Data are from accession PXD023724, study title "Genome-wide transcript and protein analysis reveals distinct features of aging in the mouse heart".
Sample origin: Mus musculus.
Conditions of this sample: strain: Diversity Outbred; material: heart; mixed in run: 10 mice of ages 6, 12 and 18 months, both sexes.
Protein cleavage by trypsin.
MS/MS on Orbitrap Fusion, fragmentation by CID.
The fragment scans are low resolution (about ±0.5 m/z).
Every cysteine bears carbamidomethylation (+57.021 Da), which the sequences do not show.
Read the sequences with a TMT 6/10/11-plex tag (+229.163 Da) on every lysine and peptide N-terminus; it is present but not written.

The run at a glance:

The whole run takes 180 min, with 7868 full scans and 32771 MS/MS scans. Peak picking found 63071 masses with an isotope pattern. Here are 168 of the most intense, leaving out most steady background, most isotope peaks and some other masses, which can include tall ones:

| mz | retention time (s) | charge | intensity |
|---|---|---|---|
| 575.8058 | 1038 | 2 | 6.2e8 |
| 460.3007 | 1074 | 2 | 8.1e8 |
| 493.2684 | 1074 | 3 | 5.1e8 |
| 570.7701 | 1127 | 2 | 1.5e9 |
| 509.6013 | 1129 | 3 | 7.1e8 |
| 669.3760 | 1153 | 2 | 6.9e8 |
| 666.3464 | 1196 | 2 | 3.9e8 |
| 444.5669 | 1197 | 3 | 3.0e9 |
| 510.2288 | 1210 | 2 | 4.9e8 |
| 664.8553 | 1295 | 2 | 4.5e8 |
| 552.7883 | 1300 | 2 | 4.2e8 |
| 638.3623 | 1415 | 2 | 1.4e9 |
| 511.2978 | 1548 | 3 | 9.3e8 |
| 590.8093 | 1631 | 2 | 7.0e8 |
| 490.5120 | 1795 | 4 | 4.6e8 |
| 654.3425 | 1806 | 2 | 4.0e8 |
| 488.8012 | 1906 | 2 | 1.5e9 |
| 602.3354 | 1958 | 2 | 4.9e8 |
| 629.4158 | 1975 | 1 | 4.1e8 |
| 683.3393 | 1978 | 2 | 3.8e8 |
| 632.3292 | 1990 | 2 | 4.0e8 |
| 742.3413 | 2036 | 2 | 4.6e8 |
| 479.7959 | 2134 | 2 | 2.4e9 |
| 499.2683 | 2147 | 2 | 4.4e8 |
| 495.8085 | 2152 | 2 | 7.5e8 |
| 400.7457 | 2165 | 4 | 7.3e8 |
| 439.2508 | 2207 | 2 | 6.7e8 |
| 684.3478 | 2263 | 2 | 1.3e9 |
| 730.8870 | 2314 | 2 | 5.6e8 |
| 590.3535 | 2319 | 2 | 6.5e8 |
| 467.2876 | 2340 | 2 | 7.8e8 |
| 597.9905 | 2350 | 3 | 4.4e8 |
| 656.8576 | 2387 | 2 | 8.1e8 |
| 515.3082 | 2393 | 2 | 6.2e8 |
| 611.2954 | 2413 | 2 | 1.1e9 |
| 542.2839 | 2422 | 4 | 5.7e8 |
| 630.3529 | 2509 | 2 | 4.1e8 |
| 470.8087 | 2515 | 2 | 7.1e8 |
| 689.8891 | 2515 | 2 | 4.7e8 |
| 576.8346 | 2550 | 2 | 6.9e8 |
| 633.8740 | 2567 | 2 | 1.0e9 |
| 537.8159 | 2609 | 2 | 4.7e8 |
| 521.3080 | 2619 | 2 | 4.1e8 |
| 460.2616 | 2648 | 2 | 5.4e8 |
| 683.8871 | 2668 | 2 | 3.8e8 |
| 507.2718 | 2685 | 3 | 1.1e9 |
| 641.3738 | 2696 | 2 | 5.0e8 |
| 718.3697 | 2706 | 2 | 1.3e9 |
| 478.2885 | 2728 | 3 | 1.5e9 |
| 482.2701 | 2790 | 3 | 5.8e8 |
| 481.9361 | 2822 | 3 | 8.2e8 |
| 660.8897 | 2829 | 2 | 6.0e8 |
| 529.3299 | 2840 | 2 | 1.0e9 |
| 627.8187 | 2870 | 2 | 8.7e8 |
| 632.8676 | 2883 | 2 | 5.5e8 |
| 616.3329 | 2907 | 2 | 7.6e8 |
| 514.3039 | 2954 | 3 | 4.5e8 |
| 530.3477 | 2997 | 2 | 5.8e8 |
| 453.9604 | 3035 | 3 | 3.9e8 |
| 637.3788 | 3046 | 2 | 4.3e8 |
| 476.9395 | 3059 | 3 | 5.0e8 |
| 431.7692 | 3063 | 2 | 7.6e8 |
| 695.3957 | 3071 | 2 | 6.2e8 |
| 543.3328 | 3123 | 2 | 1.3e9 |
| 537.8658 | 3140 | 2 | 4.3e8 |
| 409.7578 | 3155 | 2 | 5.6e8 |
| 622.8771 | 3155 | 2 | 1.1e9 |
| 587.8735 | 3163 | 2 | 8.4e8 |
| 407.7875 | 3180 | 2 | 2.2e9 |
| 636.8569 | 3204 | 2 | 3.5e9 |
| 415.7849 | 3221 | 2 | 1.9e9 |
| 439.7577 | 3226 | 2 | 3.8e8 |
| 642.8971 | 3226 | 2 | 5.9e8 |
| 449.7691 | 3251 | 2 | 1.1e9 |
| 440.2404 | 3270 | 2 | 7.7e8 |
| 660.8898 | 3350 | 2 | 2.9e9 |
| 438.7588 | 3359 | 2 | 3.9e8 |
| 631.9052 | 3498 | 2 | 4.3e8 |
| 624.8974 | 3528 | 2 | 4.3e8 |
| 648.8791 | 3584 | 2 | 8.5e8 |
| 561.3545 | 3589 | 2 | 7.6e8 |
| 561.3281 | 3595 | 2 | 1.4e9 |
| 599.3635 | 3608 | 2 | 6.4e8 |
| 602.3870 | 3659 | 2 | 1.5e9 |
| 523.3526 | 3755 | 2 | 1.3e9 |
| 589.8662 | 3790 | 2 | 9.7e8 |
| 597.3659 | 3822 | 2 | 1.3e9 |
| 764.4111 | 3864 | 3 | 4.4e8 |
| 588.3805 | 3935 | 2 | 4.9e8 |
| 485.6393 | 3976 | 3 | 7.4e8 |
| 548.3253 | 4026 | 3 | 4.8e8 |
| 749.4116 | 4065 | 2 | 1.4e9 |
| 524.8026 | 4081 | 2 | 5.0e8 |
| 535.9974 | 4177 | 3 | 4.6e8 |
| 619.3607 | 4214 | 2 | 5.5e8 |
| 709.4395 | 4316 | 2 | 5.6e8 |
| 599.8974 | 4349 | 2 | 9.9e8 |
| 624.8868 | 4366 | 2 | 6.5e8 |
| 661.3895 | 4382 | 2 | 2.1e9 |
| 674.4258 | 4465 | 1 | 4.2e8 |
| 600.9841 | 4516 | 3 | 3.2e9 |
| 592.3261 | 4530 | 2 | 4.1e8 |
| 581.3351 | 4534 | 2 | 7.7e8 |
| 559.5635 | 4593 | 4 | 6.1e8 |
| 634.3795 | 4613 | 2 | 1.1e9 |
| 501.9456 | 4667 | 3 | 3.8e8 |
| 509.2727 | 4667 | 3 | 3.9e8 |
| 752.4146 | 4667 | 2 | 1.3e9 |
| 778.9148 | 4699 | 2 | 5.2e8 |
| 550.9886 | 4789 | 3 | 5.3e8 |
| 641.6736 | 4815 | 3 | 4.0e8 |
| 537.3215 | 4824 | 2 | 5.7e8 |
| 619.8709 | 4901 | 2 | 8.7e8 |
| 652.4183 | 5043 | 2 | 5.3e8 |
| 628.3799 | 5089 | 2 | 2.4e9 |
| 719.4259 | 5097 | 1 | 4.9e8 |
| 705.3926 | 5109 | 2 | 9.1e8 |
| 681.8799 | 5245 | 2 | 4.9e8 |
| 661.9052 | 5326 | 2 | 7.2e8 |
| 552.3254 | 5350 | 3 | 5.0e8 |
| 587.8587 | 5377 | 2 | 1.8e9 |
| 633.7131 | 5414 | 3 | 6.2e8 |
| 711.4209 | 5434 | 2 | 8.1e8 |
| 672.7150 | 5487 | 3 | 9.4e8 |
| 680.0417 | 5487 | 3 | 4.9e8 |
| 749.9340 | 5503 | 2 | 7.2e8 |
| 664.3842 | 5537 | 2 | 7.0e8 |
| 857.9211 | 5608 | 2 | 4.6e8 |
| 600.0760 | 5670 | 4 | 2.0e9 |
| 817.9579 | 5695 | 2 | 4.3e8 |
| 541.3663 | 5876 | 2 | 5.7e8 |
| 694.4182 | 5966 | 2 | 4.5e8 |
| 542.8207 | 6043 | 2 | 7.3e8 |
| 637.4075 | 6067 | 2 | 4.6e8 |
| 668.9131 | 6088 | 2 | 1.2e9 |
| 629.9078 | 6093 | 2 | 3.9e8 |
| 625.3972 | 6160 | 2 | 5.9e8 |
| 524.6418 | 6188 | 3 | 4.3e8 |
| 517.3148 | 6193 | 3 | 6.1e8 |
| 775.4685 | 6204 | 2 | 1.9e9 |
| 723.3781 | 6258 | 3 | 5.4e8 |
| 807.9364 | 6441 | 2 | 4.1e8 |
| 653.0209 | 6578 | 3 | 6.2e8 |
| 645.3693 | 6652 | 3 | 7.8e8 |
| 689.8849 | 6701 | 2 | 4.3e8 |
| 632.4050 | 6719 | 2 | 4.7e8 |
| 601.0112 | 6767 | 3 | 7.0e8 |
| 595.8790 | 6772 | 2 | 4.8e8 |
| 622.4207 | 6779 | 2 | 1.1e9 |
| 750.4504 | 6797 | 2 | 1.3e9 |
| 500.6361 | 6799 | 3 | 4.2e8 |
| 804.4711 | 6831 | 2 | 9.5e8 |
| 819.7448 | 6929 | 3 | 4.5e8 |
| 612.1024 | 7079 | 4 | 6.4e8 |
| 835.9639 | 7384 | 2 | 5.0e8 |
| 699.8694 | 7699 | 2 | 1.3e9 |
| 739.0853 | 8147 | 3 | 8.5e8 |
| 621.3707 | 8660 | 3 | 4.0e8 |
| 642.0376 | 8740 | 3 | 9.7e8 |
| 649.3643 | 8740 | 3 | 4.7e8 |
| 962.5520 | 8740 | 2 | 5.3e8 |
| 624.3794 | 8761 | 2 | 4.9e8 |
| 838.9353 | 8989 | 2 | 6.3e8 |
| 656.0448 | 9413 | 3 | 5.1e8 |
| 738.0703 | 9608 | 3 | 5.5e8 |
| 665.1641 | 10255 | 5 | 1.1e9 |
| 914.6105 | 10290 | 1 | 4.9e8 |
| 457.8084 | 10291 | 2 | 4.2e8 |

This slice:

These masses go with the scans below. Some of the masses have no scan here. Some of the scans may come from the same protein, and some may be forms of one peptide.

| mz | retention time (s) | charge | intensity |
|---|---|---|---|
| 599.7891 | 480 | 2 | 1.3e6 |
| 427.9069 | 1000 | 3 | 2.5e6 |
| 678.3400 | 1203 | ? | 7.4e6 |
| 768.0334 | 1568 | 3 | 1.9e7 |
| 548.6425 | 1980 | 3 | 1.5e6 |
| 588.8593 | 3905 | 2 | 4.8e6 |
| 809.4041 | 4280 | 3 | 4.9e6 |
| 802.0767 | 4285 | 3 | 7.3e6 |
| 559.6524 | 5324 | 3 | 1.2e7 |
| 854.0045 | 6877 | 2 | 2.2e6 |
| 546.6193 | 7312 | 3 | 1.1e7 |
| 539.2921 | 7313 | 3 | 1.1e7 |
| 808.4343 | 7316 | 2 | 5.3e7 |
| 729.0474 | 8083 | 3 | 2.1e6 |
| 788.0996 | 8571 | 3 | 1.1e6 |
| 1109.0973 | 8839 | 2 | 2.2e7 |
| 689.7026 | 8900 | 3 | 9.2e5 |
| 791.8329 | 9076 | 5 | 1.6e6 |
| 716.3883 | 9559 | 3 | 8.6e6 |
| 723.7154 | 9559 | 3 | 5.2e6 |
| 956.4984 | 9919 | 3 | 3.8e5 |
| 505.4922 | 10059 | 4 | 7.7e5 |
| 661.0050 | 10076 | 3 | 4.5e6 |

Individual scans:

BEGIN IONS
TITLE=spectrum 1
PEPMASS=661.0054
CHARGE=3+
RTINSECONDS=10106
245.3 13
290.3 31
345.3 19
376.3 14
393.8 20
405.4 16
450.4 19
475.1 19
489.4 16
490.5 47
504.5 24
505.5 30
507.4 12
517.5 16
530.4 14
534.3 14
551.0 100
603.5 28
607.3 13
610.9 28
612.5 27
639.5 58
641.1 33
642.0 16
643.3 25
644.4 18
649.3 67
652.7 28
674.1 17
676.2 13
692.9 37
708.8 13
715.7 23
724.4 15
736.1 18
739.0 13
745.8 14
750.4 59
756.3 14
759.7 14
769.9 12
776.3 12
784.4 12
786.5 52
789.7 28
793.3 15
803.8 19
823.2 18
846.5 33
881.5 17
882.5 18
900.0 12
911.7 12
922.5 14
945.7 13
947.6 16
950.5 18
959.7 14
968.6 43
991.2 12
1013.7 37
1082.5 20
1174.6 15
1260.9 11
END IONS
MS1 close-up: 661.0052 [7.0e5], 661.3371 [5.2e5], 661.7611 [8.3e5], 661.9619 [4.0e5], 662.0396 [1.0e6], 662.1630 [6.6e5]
Proposed peptide: FIPGAALNSMTDMLDR
ID confidence: 0.99
From: Isoleucine--tRNA ligase, mitochondrial (Iars2, Q8BIJ6)
Assigned peaks: 551.0: b9++; 649.3: y5; 750.4: y6; 786.5: b6; 490.5: b2; 968.6: y8; 1013.7: b8; 846.5: b14++; 290.3: y2; 715.7: b5 or b12-H2O++; 1082.5: y9; 881.5: y7; 724.4: b12++; 534.3: y4; 507.4: b8++

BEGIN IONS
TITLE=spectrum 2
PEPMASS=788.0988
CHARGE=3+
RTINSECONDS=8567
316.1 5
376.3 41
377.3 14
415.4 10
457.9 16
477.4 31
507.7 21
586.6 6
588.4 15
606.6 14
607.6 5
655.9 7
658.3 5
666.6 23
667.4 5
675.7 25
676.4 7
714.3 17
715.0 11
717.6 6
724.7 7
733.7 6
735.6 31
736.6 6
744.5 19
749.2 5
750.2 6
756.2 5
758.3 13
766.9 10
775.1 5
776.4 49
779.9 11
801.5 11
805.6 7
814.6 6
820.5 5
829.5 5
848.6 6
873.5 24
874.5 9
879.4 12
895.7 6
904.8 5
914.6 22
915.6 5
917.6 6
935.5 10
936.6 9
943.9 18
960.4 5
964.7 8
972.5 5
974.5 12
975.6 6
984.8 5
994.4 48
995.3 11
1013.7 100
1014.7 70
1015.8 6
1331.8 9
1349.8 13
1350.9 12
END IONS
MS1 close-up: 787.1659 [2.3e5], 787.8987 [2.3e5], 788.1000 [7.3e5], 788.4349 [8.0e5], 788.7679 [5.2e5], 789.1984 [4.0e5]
Proposed peptide: GEAVTNLVPSMVSLEETK
ID confidence: 0.99
From: Proteasome activator complex subunit 4 (Psme4, Q5SSW2)
Assigned peaks: 1013.7: b8; 1014.7: b8 isotope; 994.4: b17++; 376.3: y1; 477.4: y2; 735.6: y4; 675.7: y10++; 666.6: y10-H2O++; 914.6: b7; 943.9: b16++; 714.3: b12++; 457.9: b7++; 588.4: y3-H2O; 606.6: y3; 377.3: y1 isotope; 1349.8: y10; 758.3: b13++; 879.4: b15++; 1350.9: y10 isotope; 801.5: b6; 935.5: y6; 1331.8: y10-H2O; 805.6: b14-H2O++; 655.9: b11-H2O++; 917.6: y6-H2O; 736.6: y4 isotope; 814.6: b14++; 586.6: b4; 848.6: y5; 607.6: y3 isotope; 915.6: b7 isotope; 829.5: y13-H2O++

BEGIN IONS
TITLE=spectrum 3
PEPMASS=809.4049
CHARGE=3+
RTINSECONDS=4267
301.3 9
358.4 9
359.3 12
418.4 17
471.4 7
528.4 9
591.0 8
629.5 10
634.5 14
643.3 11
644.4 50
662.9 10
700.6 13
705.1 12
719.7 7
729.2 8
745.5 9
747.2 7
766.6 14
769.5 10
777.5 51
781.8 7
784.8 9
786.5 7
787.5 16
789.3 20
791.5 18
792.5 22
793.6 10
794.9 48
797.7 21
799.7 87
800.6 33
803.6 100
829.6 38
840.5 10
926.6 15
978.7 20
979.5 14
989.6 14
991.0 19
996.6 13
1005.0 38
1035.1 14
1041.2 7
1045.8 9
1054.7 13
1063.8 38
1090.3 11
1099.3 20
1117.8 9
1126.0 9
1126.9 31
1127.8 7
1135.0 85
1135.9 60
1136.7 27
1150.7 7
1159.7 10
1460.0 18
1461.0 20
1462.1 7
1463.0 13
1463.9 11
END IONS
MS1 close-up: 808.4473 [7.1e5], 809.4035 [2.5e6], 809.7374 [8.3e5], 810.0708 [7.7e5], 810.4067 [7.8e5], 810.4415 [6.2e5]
Proposed peptide: unidentified

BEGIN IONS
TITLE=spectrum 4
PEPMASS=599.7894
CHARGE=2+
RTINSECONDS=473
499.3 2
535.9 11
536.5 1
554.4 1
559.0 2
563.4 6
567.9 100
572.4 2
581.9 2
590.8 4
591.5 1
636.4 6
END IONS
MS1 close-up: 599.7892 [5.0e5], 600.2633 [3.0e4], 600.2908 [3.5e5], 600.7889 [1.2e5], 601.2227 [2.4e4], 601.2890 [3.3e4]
Proposed peptide: AM(ox)DNM(ox)TVR
ID confidence: 0.60
Alternative assignments: anything else (0.40)
From: Adrenodoxin, mitochondrial (Fdx1, P46656), if the peptide is right
Assigned peaks: 563.4: b3; 636.4: y5; 590.8: prec-H2O++

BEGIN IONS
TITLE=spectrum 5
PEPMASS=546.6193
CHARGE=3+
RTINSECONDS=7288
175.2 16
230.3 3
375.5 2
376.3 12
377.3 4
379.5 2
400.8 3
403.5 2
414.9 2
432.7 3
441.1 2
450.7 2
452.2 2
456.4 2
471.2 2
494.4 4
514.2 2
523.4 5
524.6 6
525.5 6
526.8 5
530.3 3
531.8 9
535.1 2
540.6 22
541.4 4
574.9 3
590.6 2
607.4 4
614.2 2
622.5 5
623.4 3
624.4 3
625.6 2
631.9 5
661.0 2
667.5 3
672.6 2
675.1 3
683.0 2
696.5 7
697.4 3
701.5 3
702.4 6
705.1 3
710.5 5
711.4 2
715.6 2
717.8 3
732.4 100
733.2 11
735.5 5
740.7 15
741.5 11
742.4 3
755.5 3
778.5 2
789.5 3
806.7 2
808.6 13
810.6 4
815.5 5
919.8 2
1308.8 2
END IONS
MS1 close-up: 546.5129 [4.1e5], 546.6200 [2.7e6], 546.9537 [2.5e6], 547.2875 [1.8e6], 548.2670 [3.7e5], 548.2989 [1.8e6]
Proposed peptide: TYLQALPYFDR with a sodium ion in place of a proton (+21.982 Da); the site is not settled
ID confidence: 0.90
From: NADH dehydrogenase [ubiquinone] iron-sulfur protein 2, mitochondrial (Ndufs2, Q91WD5)
Assigned peaks: 732.4: b10++; 540.6: prec-H2O+++; 175.2: y1; 735.5: b4; 815.5: y6-NH3; 607.4: b3; 494.4: b2; 789.5: b5-NH3; 230.3: y3++

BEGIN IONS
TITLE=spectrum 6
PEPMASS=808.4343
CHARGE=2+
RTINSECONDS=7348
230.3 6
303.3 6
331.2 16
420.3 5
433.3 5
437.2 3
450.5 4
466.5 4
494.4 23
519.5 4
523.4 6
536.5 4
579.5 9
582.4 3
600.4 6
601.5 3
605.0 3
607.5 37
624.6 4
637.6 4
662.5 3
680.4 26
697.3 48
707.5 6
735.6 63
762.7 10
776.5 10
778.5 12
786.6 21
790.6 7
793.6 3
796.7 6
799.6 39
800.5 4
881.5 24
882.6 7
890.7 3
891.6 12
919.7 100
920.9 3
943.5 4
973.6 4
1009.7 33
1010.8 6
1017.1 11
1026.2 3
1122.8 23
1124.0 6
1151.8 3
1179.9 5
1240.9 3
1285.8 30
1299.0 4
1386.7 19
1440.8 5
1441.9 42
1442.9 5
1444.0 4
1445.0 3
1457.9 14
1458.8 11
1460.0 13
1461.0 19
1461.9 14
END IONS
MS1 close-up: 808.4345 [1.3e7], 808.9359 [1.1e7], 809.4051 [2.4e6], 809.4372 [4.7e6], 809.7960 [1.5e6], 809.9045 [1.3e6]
Relative to scan 5, the neutral mass is about 21.98 Da lighter. Shared peaks include scan 5's b2, b3 and b4.
Proposed peptide: TYLQALPYFDR
ID confidence: 0.99
From: NADH dehydrogenase [ubiquinone] iron-sulfur protein 2, mitochondrial (Ndufs2, Q91WD5)
Assigned peaks: 919.7: b6; 735.6: b4; 697.3: y5; 1441.9: b10; 799.6: prec-H2O++; 607.5: b3; 1009.7: y8; 1285.8: y10; 680.4: y5-NH3; 881.5: y7; 1122.8: y9; 494.4: b2; 331.2: b1; 778.5: a5; 891.6: a6; 579.5: a3; 882.6: y7 isotope; 707.5: a4; 1010.8: y8 isotope; 303.3: a1; 600.4: y4; 1124.0: y9 isotope; 420.3: y3-NH3; 1179.9: b8; 1442.9: b10 isotope; 466.5: a2; 582.4: y4-H2O; 1151.8: a8; 437.2: y3; 601.5: y4 isotope; 920.9: b6 isotope

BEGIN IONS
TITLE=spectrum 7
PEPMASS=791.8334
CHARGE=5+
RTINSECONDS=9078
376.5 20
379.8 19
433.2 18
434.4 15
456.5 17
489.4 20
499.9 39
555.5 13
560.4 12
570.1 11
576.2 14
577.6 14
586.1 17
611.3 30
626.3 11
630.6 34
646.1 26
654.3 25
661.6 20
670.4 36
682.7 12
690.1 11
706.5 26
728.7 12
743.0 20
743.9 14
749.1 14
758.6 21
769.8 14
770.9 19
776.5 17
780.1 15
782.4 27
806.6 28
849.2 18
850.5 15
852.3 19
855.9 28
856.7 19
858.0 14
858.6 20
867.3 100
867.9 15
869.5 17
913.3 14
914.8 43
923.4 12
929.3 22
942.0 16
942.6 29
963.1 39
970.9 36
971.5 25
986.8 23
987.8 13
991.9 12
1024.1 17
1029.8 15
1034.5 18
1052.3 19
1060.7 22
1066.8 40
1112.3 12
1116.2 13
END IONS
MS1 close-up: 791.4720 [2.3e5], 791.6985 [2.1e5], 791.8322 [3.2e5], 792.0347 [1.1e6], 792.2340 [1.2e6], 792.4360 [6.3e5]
Proposed peptide: unidentified

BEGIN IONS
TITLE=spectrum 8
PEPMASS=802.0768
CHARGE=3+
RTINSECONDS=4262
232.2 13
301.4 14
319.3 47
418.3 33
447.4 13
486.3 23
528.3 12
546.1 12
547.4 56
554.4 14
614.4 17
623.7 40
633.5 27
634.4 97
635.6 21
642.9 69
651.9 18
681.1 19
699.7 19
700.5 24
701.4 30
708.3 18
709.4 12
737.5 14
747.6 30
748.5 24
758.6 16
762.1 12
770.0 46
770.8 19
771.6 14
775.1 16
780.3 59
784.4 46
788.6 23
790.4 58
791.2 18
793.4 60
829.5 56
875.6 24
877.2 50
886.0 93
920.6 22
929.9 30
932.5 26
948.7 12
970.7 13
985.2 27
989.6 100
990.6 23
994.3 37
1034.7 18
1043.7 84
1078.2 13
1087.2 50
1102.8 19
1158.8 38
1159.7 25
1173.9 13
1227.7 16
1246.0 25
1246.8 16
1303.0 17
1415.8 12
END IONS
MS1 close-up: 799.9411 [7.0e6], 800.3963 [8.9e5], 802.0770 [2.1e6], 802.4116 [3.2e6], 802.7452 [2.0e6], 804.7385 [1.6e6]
Proposed peptide: AGLGTAESQNSGLGGQLSEVSGR
ID confidence: 0.99
From: Synaptopodin 2-like protein (Synpo2l, Q8BWB1)
Assigned peaks: 989.6: y10; 634.4: y6; 886.0: b17++; 1043.7: b20++; 642.9: b12-H2O++; 829.5: b7 or b16++; 547.4: y5; 1087.2: b21++; 877.2: b17-H2O++; 319.3: y3; 623.7: y13++ or b11++; 1158.8: b10; 994.3: b19++; 418.3: y4; 747.6: y7; 929.9: b18++ or y19-H2O++; 985.2: b19-H2O++; 932.5: y9; 875.6: y8; 700.5: b6; 990.6: y10 isotope; 788.6: y16++; 920.6: b18-H2O++; 681.1: y14++; 1034.7: b20-H2O++; 651.9: b12++; 614.4: b11-H2O++; 1227.7: b11-H2O; 301.4: b1; 1078.2: b21-H2O++; 232.2: y2; 1415.8: b13; 528.3: b4

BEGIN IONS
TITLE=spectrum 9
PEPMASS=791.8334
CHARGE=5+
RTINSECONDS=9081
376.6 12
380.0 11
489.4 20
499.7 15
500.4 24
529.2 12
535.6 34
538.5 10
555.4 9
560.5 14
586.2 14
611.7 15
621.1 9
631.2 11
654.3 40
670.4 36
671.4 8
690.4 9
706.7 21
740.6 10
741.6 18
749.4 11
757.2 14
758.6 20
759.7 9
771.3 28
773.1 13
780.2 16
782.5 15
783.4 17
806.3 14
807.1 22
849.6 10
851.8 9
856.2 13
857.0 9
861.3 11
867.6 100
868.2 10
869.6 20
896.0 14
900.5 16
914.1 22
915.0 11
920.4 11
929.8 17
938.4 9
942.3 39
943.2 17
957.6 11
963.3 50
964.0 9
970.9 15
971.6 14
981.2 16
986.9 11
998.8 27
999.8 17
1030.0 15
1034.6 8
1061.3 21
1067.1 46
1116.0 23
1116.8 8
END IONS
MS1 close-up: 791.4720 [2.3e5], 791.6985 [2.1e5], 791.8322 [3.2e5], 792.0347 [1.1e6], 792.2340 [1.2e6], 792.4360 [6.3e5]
Proposed peptide: none found

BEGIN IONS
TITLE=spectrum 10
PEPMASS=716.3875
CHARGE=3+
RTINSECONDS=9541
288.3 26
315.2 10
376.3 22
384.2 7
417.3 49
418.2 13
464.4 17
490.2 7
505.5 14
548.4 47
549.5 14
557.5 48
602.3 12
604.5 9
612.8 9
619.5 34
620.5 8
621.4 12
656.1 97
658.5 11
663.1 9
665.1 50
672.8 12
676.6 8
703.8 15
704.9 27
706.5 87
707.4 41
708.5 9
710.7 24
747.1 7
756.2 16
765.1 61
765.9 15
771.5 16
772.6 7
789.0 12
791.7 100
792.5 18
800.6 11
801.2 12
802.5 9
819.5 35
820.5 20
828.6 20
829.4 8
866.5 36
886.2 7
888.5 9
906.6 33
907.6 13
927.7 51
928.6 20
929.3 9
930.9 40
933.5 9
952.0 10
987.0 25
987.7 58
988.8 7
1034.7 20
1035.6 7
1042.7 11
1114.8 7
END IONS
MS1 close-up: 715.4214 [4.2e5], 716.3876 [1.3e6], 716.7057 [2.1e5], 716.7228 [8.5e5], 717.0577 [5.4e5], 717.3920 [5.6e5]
Proposed peptide: VLSELGVDAQSLSAMEIR
ID confidence: 0.99
From: Isoleucine--tRNA ligase, mitochondrial (Iars2, Q8BIJ6)
Assigned peaks: 791.7: b14-H2O++; 656.1: b11-H2O++; 706.5: y6; 765.1: b13++; 927.7: b7; 665.1: b11++; 417.3: y3; 557.5: b9++; 548.4: y4; 707.4: y6 isotope; 930.9: b16++; 866.5: b15++; 819.5: y7; 619.5: y5; 906.6: y8; 288.3: y2; 710.7: prec-H2O+++; 828.6: b6; 820.5: y7 isotope; 1034.7: y9; 928.6: b7 isotope; 756.2: b13-H2O++; 771.5: b5; 549.5: y4 isotope; 907.6: y8 isotope; 418.2: y3 isotope; 621.4: b10++; 800.6: b14++ or a6; 658.5: b4; 1042.7: b8; 802.5: y7-NH3; 829.4: b6 isotope; 620.5: y5 isotope; 1035.6: y9 isotope; 772.6: b5 isotope

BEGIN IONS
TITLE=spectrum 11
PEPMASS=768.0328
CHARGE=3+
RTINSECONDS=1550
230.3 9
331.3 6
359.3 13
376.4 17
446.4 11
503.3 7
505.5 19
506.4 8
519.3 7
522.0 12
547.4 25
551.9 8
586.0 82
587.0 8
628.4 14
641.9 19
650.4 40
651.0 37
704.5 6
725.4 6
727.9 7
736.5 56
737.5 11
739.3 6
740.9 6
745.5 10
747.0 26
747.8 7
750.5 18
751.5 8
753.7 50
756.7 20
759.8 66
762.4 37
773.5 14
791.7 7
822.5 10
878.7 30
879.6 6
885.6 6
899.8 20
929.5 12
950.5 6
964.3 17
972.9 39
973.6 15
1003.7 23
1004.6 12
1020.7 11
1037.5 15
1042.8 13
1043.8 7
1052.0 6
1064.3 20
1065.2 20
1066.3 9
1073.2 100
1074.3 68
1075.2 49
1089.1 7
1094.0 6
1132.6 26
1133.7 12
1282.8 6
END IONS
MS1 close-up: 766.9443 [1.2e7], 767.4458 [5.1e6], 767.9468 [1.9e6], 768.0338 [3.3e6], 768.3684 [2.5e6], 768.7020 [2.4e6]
Proposed peptide: unknown

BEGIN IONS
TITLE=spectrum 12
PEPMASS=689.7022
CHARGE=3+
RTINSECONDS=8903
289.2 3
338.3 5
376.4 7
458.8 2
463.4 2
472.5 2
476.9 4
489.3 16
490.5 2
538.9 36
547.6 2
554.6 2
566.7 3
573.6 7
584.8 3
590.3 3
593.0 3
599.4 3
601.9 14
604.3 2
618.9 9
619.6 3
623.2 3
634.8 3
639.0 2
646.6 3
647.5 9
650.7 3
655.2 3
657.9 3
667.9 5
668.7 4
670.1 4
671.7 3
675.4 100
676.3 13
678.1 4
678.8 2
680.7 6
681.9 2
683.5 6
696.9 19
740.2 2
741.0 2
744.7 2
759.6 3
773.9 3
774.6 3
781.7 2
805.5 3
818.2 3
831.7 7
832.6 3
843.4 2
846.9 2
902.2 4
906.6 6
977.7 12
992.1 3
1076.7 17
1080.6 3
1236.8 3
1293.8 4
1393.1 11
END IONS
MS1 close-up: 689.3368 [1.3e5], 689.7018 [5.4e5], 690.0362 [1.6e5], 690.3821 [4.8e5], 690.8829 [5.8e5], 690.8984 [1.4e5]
Proposed peptide: ILDGMFAVCGVPDSK
ID confidence: 0.99
From: Histidine--tRNA ligase, cytoplasmic (Hars1, Q61035)
Assigned peaks: 675.4: y4; 538.9: b8++; 696.9: b11++; 1076.7: b8; 489.3: b7++; 676.3: y4 isotope; 977.7: b7; 647.5: b10++; 618.9: b9++; 376.4: y1; 831.7: y6; 906.6: b6; 1293.8: b10; 774.6: y5; 1236.8: b9; 759.6: b5; 832.6: y6 isotope; 463.4: y2

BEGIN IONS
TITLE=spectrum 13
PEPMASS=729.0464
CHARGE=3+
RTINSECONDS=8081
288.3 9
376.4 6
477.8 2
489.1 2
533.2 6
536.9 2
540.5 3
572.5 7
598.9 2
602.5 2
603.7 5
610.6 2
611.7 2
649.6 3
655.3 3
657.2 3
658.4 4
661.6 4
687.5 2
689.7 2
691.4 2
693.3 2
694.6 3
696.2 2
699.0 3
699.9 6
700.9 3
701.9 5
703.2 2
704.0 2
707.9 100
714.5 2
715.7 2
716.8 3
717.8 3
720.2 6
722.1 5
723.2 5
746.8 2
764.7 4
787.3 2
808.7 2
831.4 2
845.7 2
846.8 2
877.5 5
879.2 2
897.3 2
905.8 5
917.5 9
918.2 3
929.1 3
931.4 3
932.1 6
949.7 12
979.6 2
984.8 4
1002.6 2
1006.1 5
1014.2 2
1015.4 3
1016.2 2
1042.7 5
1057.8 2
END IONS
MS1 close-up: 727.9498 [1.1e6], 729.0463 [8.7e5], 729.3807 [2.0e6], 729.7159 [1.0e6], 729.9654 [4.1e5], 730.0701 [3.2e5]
Proposed peptide: no confident match

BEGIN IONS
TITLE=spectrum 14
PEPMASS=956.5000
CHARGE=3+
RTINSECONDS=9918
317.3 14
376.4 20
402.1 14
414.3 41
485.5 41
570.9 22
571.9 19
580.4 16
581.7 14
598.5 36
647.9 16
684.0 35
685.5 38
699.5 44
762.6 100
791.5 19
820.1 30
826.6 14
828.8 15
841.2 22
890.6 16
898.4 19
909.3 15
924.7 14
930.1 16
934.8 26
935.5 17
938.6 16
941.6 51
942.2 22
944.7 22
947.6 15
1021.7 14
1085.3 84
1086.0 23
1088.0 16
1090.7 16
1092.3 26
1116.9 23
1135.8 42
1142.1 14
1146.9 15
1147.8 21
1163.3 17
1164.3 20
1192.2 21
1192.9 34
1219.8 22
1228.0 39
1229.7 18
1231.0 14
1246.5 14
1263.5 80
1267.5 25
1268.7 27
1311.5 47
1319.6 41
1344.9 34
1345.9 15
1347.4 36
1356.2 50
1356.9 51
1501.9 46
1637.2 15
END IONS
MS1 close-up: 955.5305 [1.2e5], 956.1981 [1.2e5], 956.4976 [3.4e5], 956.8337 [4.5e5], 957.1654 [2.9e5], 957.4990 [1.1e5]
Proposed peptide: LAALTPGFTGADISNVCNEAALIAAR + a sodium ion in place of a proton (+21.982 Da) (site open)
ID confidence: 0.40
Alternative assignments: anything else (0.60)
From: Mitochondrial inner membrane m-AAA protease component AFG3L1 (Afg3l1, Q920A7), if the peptide is right
Assigned peaks: 1085.3: y21++; 1263.5: y25++; 1311.5: b24++; 1501.9: y14; 699.5: b5; 1135.8: y22++; 414.3: b2; 485.5: b3; 1228.0: y24++; 685.5: y7; 1347.4: b25++; 598.5: b4; 684.0: b12++; 820.1: y15++; 1092.3: b19++; 934.8: y18++; 1267.5: b23-H2O++; 841.2: b15++; 1219.8: b22++; 1192.2: y23++; 1229.7: b11; 1163.3: b21++; 890.6: b16++; 317.3: y3

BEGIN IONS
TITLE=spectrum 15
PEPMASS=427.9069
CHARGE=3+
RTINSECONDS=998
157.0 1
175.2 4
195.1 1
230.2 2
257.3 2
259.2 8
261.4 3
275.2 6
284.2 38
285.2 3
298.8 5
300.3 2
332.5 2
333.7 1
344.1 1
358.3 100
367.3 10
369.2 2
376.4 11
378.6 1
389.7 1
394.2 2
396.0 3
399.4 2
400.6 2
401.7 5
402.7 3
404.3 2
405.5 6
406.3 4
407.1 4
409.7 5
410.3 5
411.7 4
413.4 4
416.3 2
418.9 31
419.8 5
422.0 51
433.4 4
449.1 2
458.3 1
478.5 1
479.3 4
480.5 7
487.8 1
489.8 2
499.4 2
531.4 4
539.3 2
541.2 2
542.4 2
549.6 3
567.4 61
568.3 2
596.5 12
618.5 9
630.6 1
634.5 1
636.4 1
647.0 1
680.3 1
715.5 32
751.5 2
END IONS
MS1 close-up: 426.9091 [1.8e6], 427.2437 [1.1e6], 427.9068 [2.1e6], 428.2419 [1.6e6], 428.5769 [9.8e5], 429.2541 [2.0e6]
Proposed peptide: HLSPSVQER
ID confidence: 0.99
From: Mitochondrial inner membrane m-AAA protease component AFG3L1 (Afg3l1, Q920A7)
Assigned peaks: 358.3: y6++; 567.4: b3; 422.0: prec-H2O+++; 284.2: b3++; 715.5: y6; 376.4: b5++; 367.3: b1 or b5-H2O++; 618.5: y5; 480.5: b2; 401.7: y7++; 175.2: y1; 531.4: y4; 568.3: b3 isotope

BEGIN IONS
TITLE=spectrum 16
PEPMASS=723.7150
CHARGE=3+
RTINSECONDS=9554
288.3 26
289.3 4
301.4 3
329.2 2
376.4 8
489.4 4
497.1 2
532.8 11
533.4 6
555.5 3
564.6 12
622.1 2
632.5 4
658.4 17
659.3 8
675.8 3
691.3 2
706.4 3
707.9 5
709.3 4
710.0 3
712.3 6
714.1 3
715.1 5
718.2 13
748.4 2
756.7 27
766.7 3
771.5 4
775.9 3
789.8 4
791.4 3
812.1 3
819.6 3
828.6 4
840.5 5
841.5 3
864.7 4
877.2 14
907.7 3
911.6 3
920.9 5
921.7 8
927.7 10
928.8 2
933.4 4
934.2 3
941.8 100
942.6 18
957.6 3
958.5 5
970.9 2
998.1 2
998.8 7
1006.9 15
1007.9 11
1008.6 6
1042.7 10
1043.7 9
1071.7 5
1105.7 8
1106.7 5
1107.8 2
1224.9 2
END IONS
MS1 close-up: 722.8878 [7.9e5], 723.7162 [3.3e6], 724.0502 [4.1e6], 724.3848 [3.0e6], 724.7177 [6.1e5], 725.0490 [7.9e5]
Proposed peptide: no peptide assigned

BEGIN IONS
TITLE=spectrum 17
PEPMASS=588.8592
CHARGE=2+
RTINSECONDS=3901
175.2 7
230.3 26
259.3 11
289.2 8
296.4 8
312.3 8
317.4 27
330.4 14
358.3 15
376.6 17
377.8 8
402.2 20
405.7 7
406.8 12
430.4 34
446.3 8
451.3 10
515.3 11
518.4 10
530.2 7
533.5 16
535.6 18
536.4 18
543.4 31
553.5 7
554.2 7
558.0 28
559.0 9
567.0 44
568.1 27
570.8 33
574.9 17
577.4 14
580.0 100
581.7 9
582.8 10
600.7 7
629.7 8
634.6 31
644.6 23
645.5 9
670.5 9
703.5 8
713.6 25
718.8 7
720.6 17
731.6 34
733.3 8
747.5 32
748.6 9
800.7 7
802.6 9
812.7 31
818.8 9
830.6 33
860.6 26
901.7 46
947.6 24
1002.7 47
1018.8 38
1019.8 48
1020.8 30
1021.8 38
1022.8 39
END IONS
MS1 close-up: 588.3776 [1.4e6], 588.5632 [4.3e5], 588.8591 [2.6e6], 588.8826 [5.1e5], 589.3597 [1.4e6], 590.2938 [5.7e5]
Proposed peptide: SLLTSVATR
ID confidence: 0.99
From: Isoleucine--tRNA ligase, mitochondrial (Iars2, Q8BIJ6)
Assigned peaks: 580.0: prec-H2O++; 1002.7: b8; 901.7: b7; 731.6: b5; 430.4: b2; 830.6: b6; 747.5: y7; 634.6: y6; 543.4: b3; 812.7: b6-H2O; 317.4: b1; 860.6: y8; 713.6: b5-H2O; 644.6: b4; 533.5: y5; 330.4: y3-NH3; 802.6: a6; 645.5: b4 isotope; 748.6: y7 isotope; 446.3: y4; 289.2: a1; 703.5: a5; 175.2: y1

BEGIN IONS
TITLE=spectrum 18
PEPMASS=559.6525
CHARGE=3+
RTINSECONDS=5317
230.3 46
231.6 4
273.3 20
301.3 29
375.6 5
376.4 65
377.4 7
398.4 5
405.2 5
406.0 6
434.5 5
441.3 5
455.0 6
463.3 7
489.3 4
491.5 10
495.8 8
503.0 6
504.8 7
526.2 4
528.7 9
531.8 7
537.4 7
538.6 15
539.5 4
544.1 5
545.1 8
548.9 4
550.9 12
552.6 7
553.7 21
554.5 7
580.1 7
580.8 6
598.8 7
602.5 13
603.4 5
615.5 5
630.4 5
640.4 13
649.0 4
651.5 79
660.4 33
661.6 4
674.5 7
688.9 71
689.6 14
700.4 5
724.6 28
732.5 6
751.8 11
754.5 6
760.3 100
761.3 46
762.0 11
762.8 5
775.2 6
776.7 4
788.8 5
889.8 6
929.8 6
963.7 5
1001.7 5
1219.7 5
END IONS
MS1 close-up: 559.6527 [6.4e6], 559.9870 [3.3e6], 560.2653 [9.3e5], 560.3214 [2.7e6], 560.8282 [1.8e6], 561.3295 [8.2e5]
Proposed peptide: unassigned

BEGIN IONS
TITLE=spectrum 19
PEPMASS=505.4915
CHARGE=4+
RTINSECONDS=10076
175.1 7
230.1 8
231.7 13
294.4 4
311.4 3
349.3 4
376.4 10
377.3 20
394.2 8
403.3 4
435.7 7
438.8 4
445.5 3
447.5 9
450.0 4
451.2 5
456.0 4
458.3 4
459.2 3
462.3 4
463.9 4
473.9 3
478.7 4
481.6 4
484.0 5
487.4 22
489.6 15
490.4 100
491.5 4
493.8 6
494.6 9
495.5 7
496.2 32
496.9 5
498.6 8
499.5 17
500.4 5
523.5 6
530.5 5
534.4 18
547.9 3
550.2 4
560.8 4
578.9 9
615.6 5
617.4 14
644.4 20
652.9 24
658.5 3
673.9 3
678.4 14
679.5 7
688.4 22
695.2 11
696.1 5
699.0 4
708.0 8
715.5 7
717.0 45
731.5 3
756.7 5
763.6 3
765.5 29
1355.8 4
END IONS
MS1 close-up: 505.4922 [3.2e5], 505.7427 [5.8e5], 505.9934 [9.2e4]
Proposed peptide: FIPGAALNSMTDMLDR with a calcium ion in place of two protons (+37.947 Da); the site is not settled
ID confidence: 0.90
From: Isoleucine--tRNA ligase, mitochondrial (Iars2, Q8BIJ6)
Assigned peaks: 490.4: b2; 717.0: y13++; 765.5: y14++; 652.9: y11++; 688.4: y12++; 377.3: b1; 644.4: b4; 534.4: y4; 617.4: y10++; 175.1: y1; 715.5: b5; 403.3: y3; 560.8: y9++; 491.5: b2 isotope; 349.3: a1

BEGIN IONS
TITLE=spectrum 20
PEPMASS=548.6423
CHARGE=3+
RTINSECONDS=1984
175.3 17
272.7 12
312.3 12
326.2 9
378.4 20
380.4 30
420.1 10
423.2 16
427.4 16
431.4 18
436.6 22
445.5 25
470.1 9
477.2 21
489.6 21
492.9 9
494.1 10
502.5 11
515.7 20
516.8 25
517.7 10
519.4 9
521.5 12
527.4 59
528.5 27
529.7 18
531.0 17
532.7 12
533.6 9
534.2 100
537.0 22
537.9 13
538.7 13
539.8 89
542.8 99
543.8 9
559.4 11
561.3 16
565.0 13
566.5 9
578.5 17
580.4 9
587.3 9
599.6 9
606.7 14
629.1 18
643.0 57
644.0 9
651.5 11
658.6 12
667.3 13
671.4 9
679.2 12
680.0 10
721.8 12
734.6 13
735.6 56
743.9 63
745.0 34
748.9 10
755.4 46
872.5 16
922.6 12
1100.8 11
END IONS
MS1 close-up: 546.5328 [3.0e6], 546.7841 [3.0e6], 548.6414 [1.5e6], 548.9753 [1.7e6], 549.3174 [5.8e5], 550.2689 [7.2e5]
Proposed peptide: SARPFTPGLQGQR
ID confidence: 0.99
From: Synaptopodin 2-like protein (Synpo2l, Q8BWB1)
Assigned peaks: 542.8: prec-H2O+++; 643.0: b10++; 735.6: b12++; 755.4: y7; 445.5: b6++; 378.4: y7++; 629.1: y11++; 175.3: y1; 272.7: b3++; 1100.8: y10; 502.5: y9++; 494.1: b7++; 671.4: b11++

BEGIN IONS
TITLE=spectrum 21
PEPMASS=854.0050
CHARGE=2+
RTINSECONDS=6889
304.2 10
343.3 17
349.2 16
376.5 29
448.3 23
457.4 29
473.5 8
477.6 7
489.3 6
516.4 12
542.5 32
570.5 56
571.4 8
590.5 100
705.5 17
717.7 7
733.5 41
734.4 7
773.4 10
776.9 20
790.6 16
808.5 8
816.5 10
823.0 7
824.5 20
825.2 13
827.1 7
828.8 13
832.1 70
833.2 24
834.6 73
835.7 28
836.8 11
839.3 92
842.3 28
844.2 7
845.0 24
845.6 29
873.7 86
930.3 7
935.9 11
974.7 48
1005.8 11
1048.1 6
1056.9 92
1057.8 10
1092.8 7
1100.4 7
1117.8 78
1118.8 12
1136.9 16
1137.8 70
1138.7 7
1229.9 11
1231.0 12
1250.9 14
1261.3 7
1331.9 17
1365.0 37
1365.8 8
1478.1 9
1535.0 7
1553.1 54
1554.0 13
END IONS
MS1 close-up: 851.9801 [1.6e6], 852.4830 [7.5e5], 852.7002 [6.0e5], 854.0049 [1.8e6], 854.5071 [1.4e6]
Proposed peptide: LNIYTPADLTK
ID confidence: 0.99
From: Carboxylesterase 1D (Ces1d, Q8VCT4) (or a close relative)
Assigned peaks: 590.5: y3; 873.7: y6; 1117.8: b8; 834.6: b5; 1137.8: y8; 570.5: b3; 974.7: y7; 733.5: b4; 1365.0: y10; 542.5: a3; 457.4: b2; 376.5: y1; 835.7: b5 isotope; 845.0: prec-H2O++; 1331.9: b10; 705.5: y4; 343.3: b1; 1250.9: y9; 1118.8: b8 isotope; 571.4: b3 isotope; 1365.8: y10 isotope; 734.4: b4 isotope; 1138.7: y8 isotope; 477.6: y2

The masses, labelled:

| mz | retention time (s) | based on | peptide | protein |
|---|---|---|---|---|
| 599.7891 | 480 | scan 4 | AM(ox)DNM(ox)TVR (uncertain) | Fdx1, if the peptide is right |
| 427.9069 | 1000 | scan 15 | HLSPSVQER | Afg3l1 |
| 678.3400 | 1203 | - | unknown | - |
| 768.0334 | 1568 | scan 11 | unknown | - |
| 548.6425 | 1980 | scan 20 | SARPFTPGLQGQR | Synpo2l |
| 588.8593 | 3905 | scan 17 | SLLTSVATR | Iars2 |
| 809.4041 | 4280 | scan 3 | unknown | - |
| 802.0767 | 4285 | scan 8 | AGLGTAESQNSGLGGQLSEVSGR | Synpo2l |
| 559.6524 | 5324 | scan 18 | unknown | - |
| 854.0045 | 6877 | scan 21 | LNIYTPADLTK | Ces1d (or a close relative) |
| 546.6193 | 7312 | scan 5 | TYLQALPYFDR and a sodium ion in place of a proton (+21.982 Da), position not fixed by the fragments | Ndufs2 |
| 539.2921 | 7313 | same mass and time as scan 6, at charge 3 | TYLQALPYFDR | Ndufs2 |
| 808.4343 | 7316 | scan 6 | TYLQALPYFDR | Ndufs2 |
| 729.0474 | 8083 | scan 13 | unknown | - |
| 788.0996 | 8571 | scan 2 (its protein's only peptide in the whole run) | GEAVTNLVPSMVSLEETK | Psme4 (rests on one peptide) |
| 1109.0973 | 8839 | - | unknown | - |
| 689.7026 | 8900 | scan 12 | ILDGMFAVCGVPDSK | Hars1 |
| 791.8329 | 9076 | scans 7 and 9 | unknown | - |
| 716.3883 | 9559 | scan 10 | VLSELGVDAQSLSAMEIR | Iars2 |
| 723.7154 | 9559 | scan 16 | unknown | - |
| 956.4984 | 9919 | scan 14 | LAALTPGFTGADISNVCNEAALIAAR and a sodium ion in place of a proton (+21.982 Da), position not fixed by the fragments (only a guess) | Afg3l1, if the peptide is right |
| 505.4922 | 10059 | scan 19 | FIPGAALNSMTDMLDR plus a calcium ion in place of two protons (+37.947 Da), site not determined | Iars2 |
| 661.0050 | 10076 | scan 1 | FIPGAALNSMTDMLDR | Iars2 |

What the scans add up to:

- Scans 1, 10, 17 and 19: 3 peptides of Isoleucine--tRNA ligase, mitochondrial (Iars2, Q8BIJ6). These scans cover residues 164-181, 501-516 and 635-643 of its 1012 residues.
- Scans 8 and 20: 2 peptides of Synaptopodin 2-like protein (Synpo2l, Q8BWB1). These scans cover residues 361-383 and 464-476 of its 975 residues.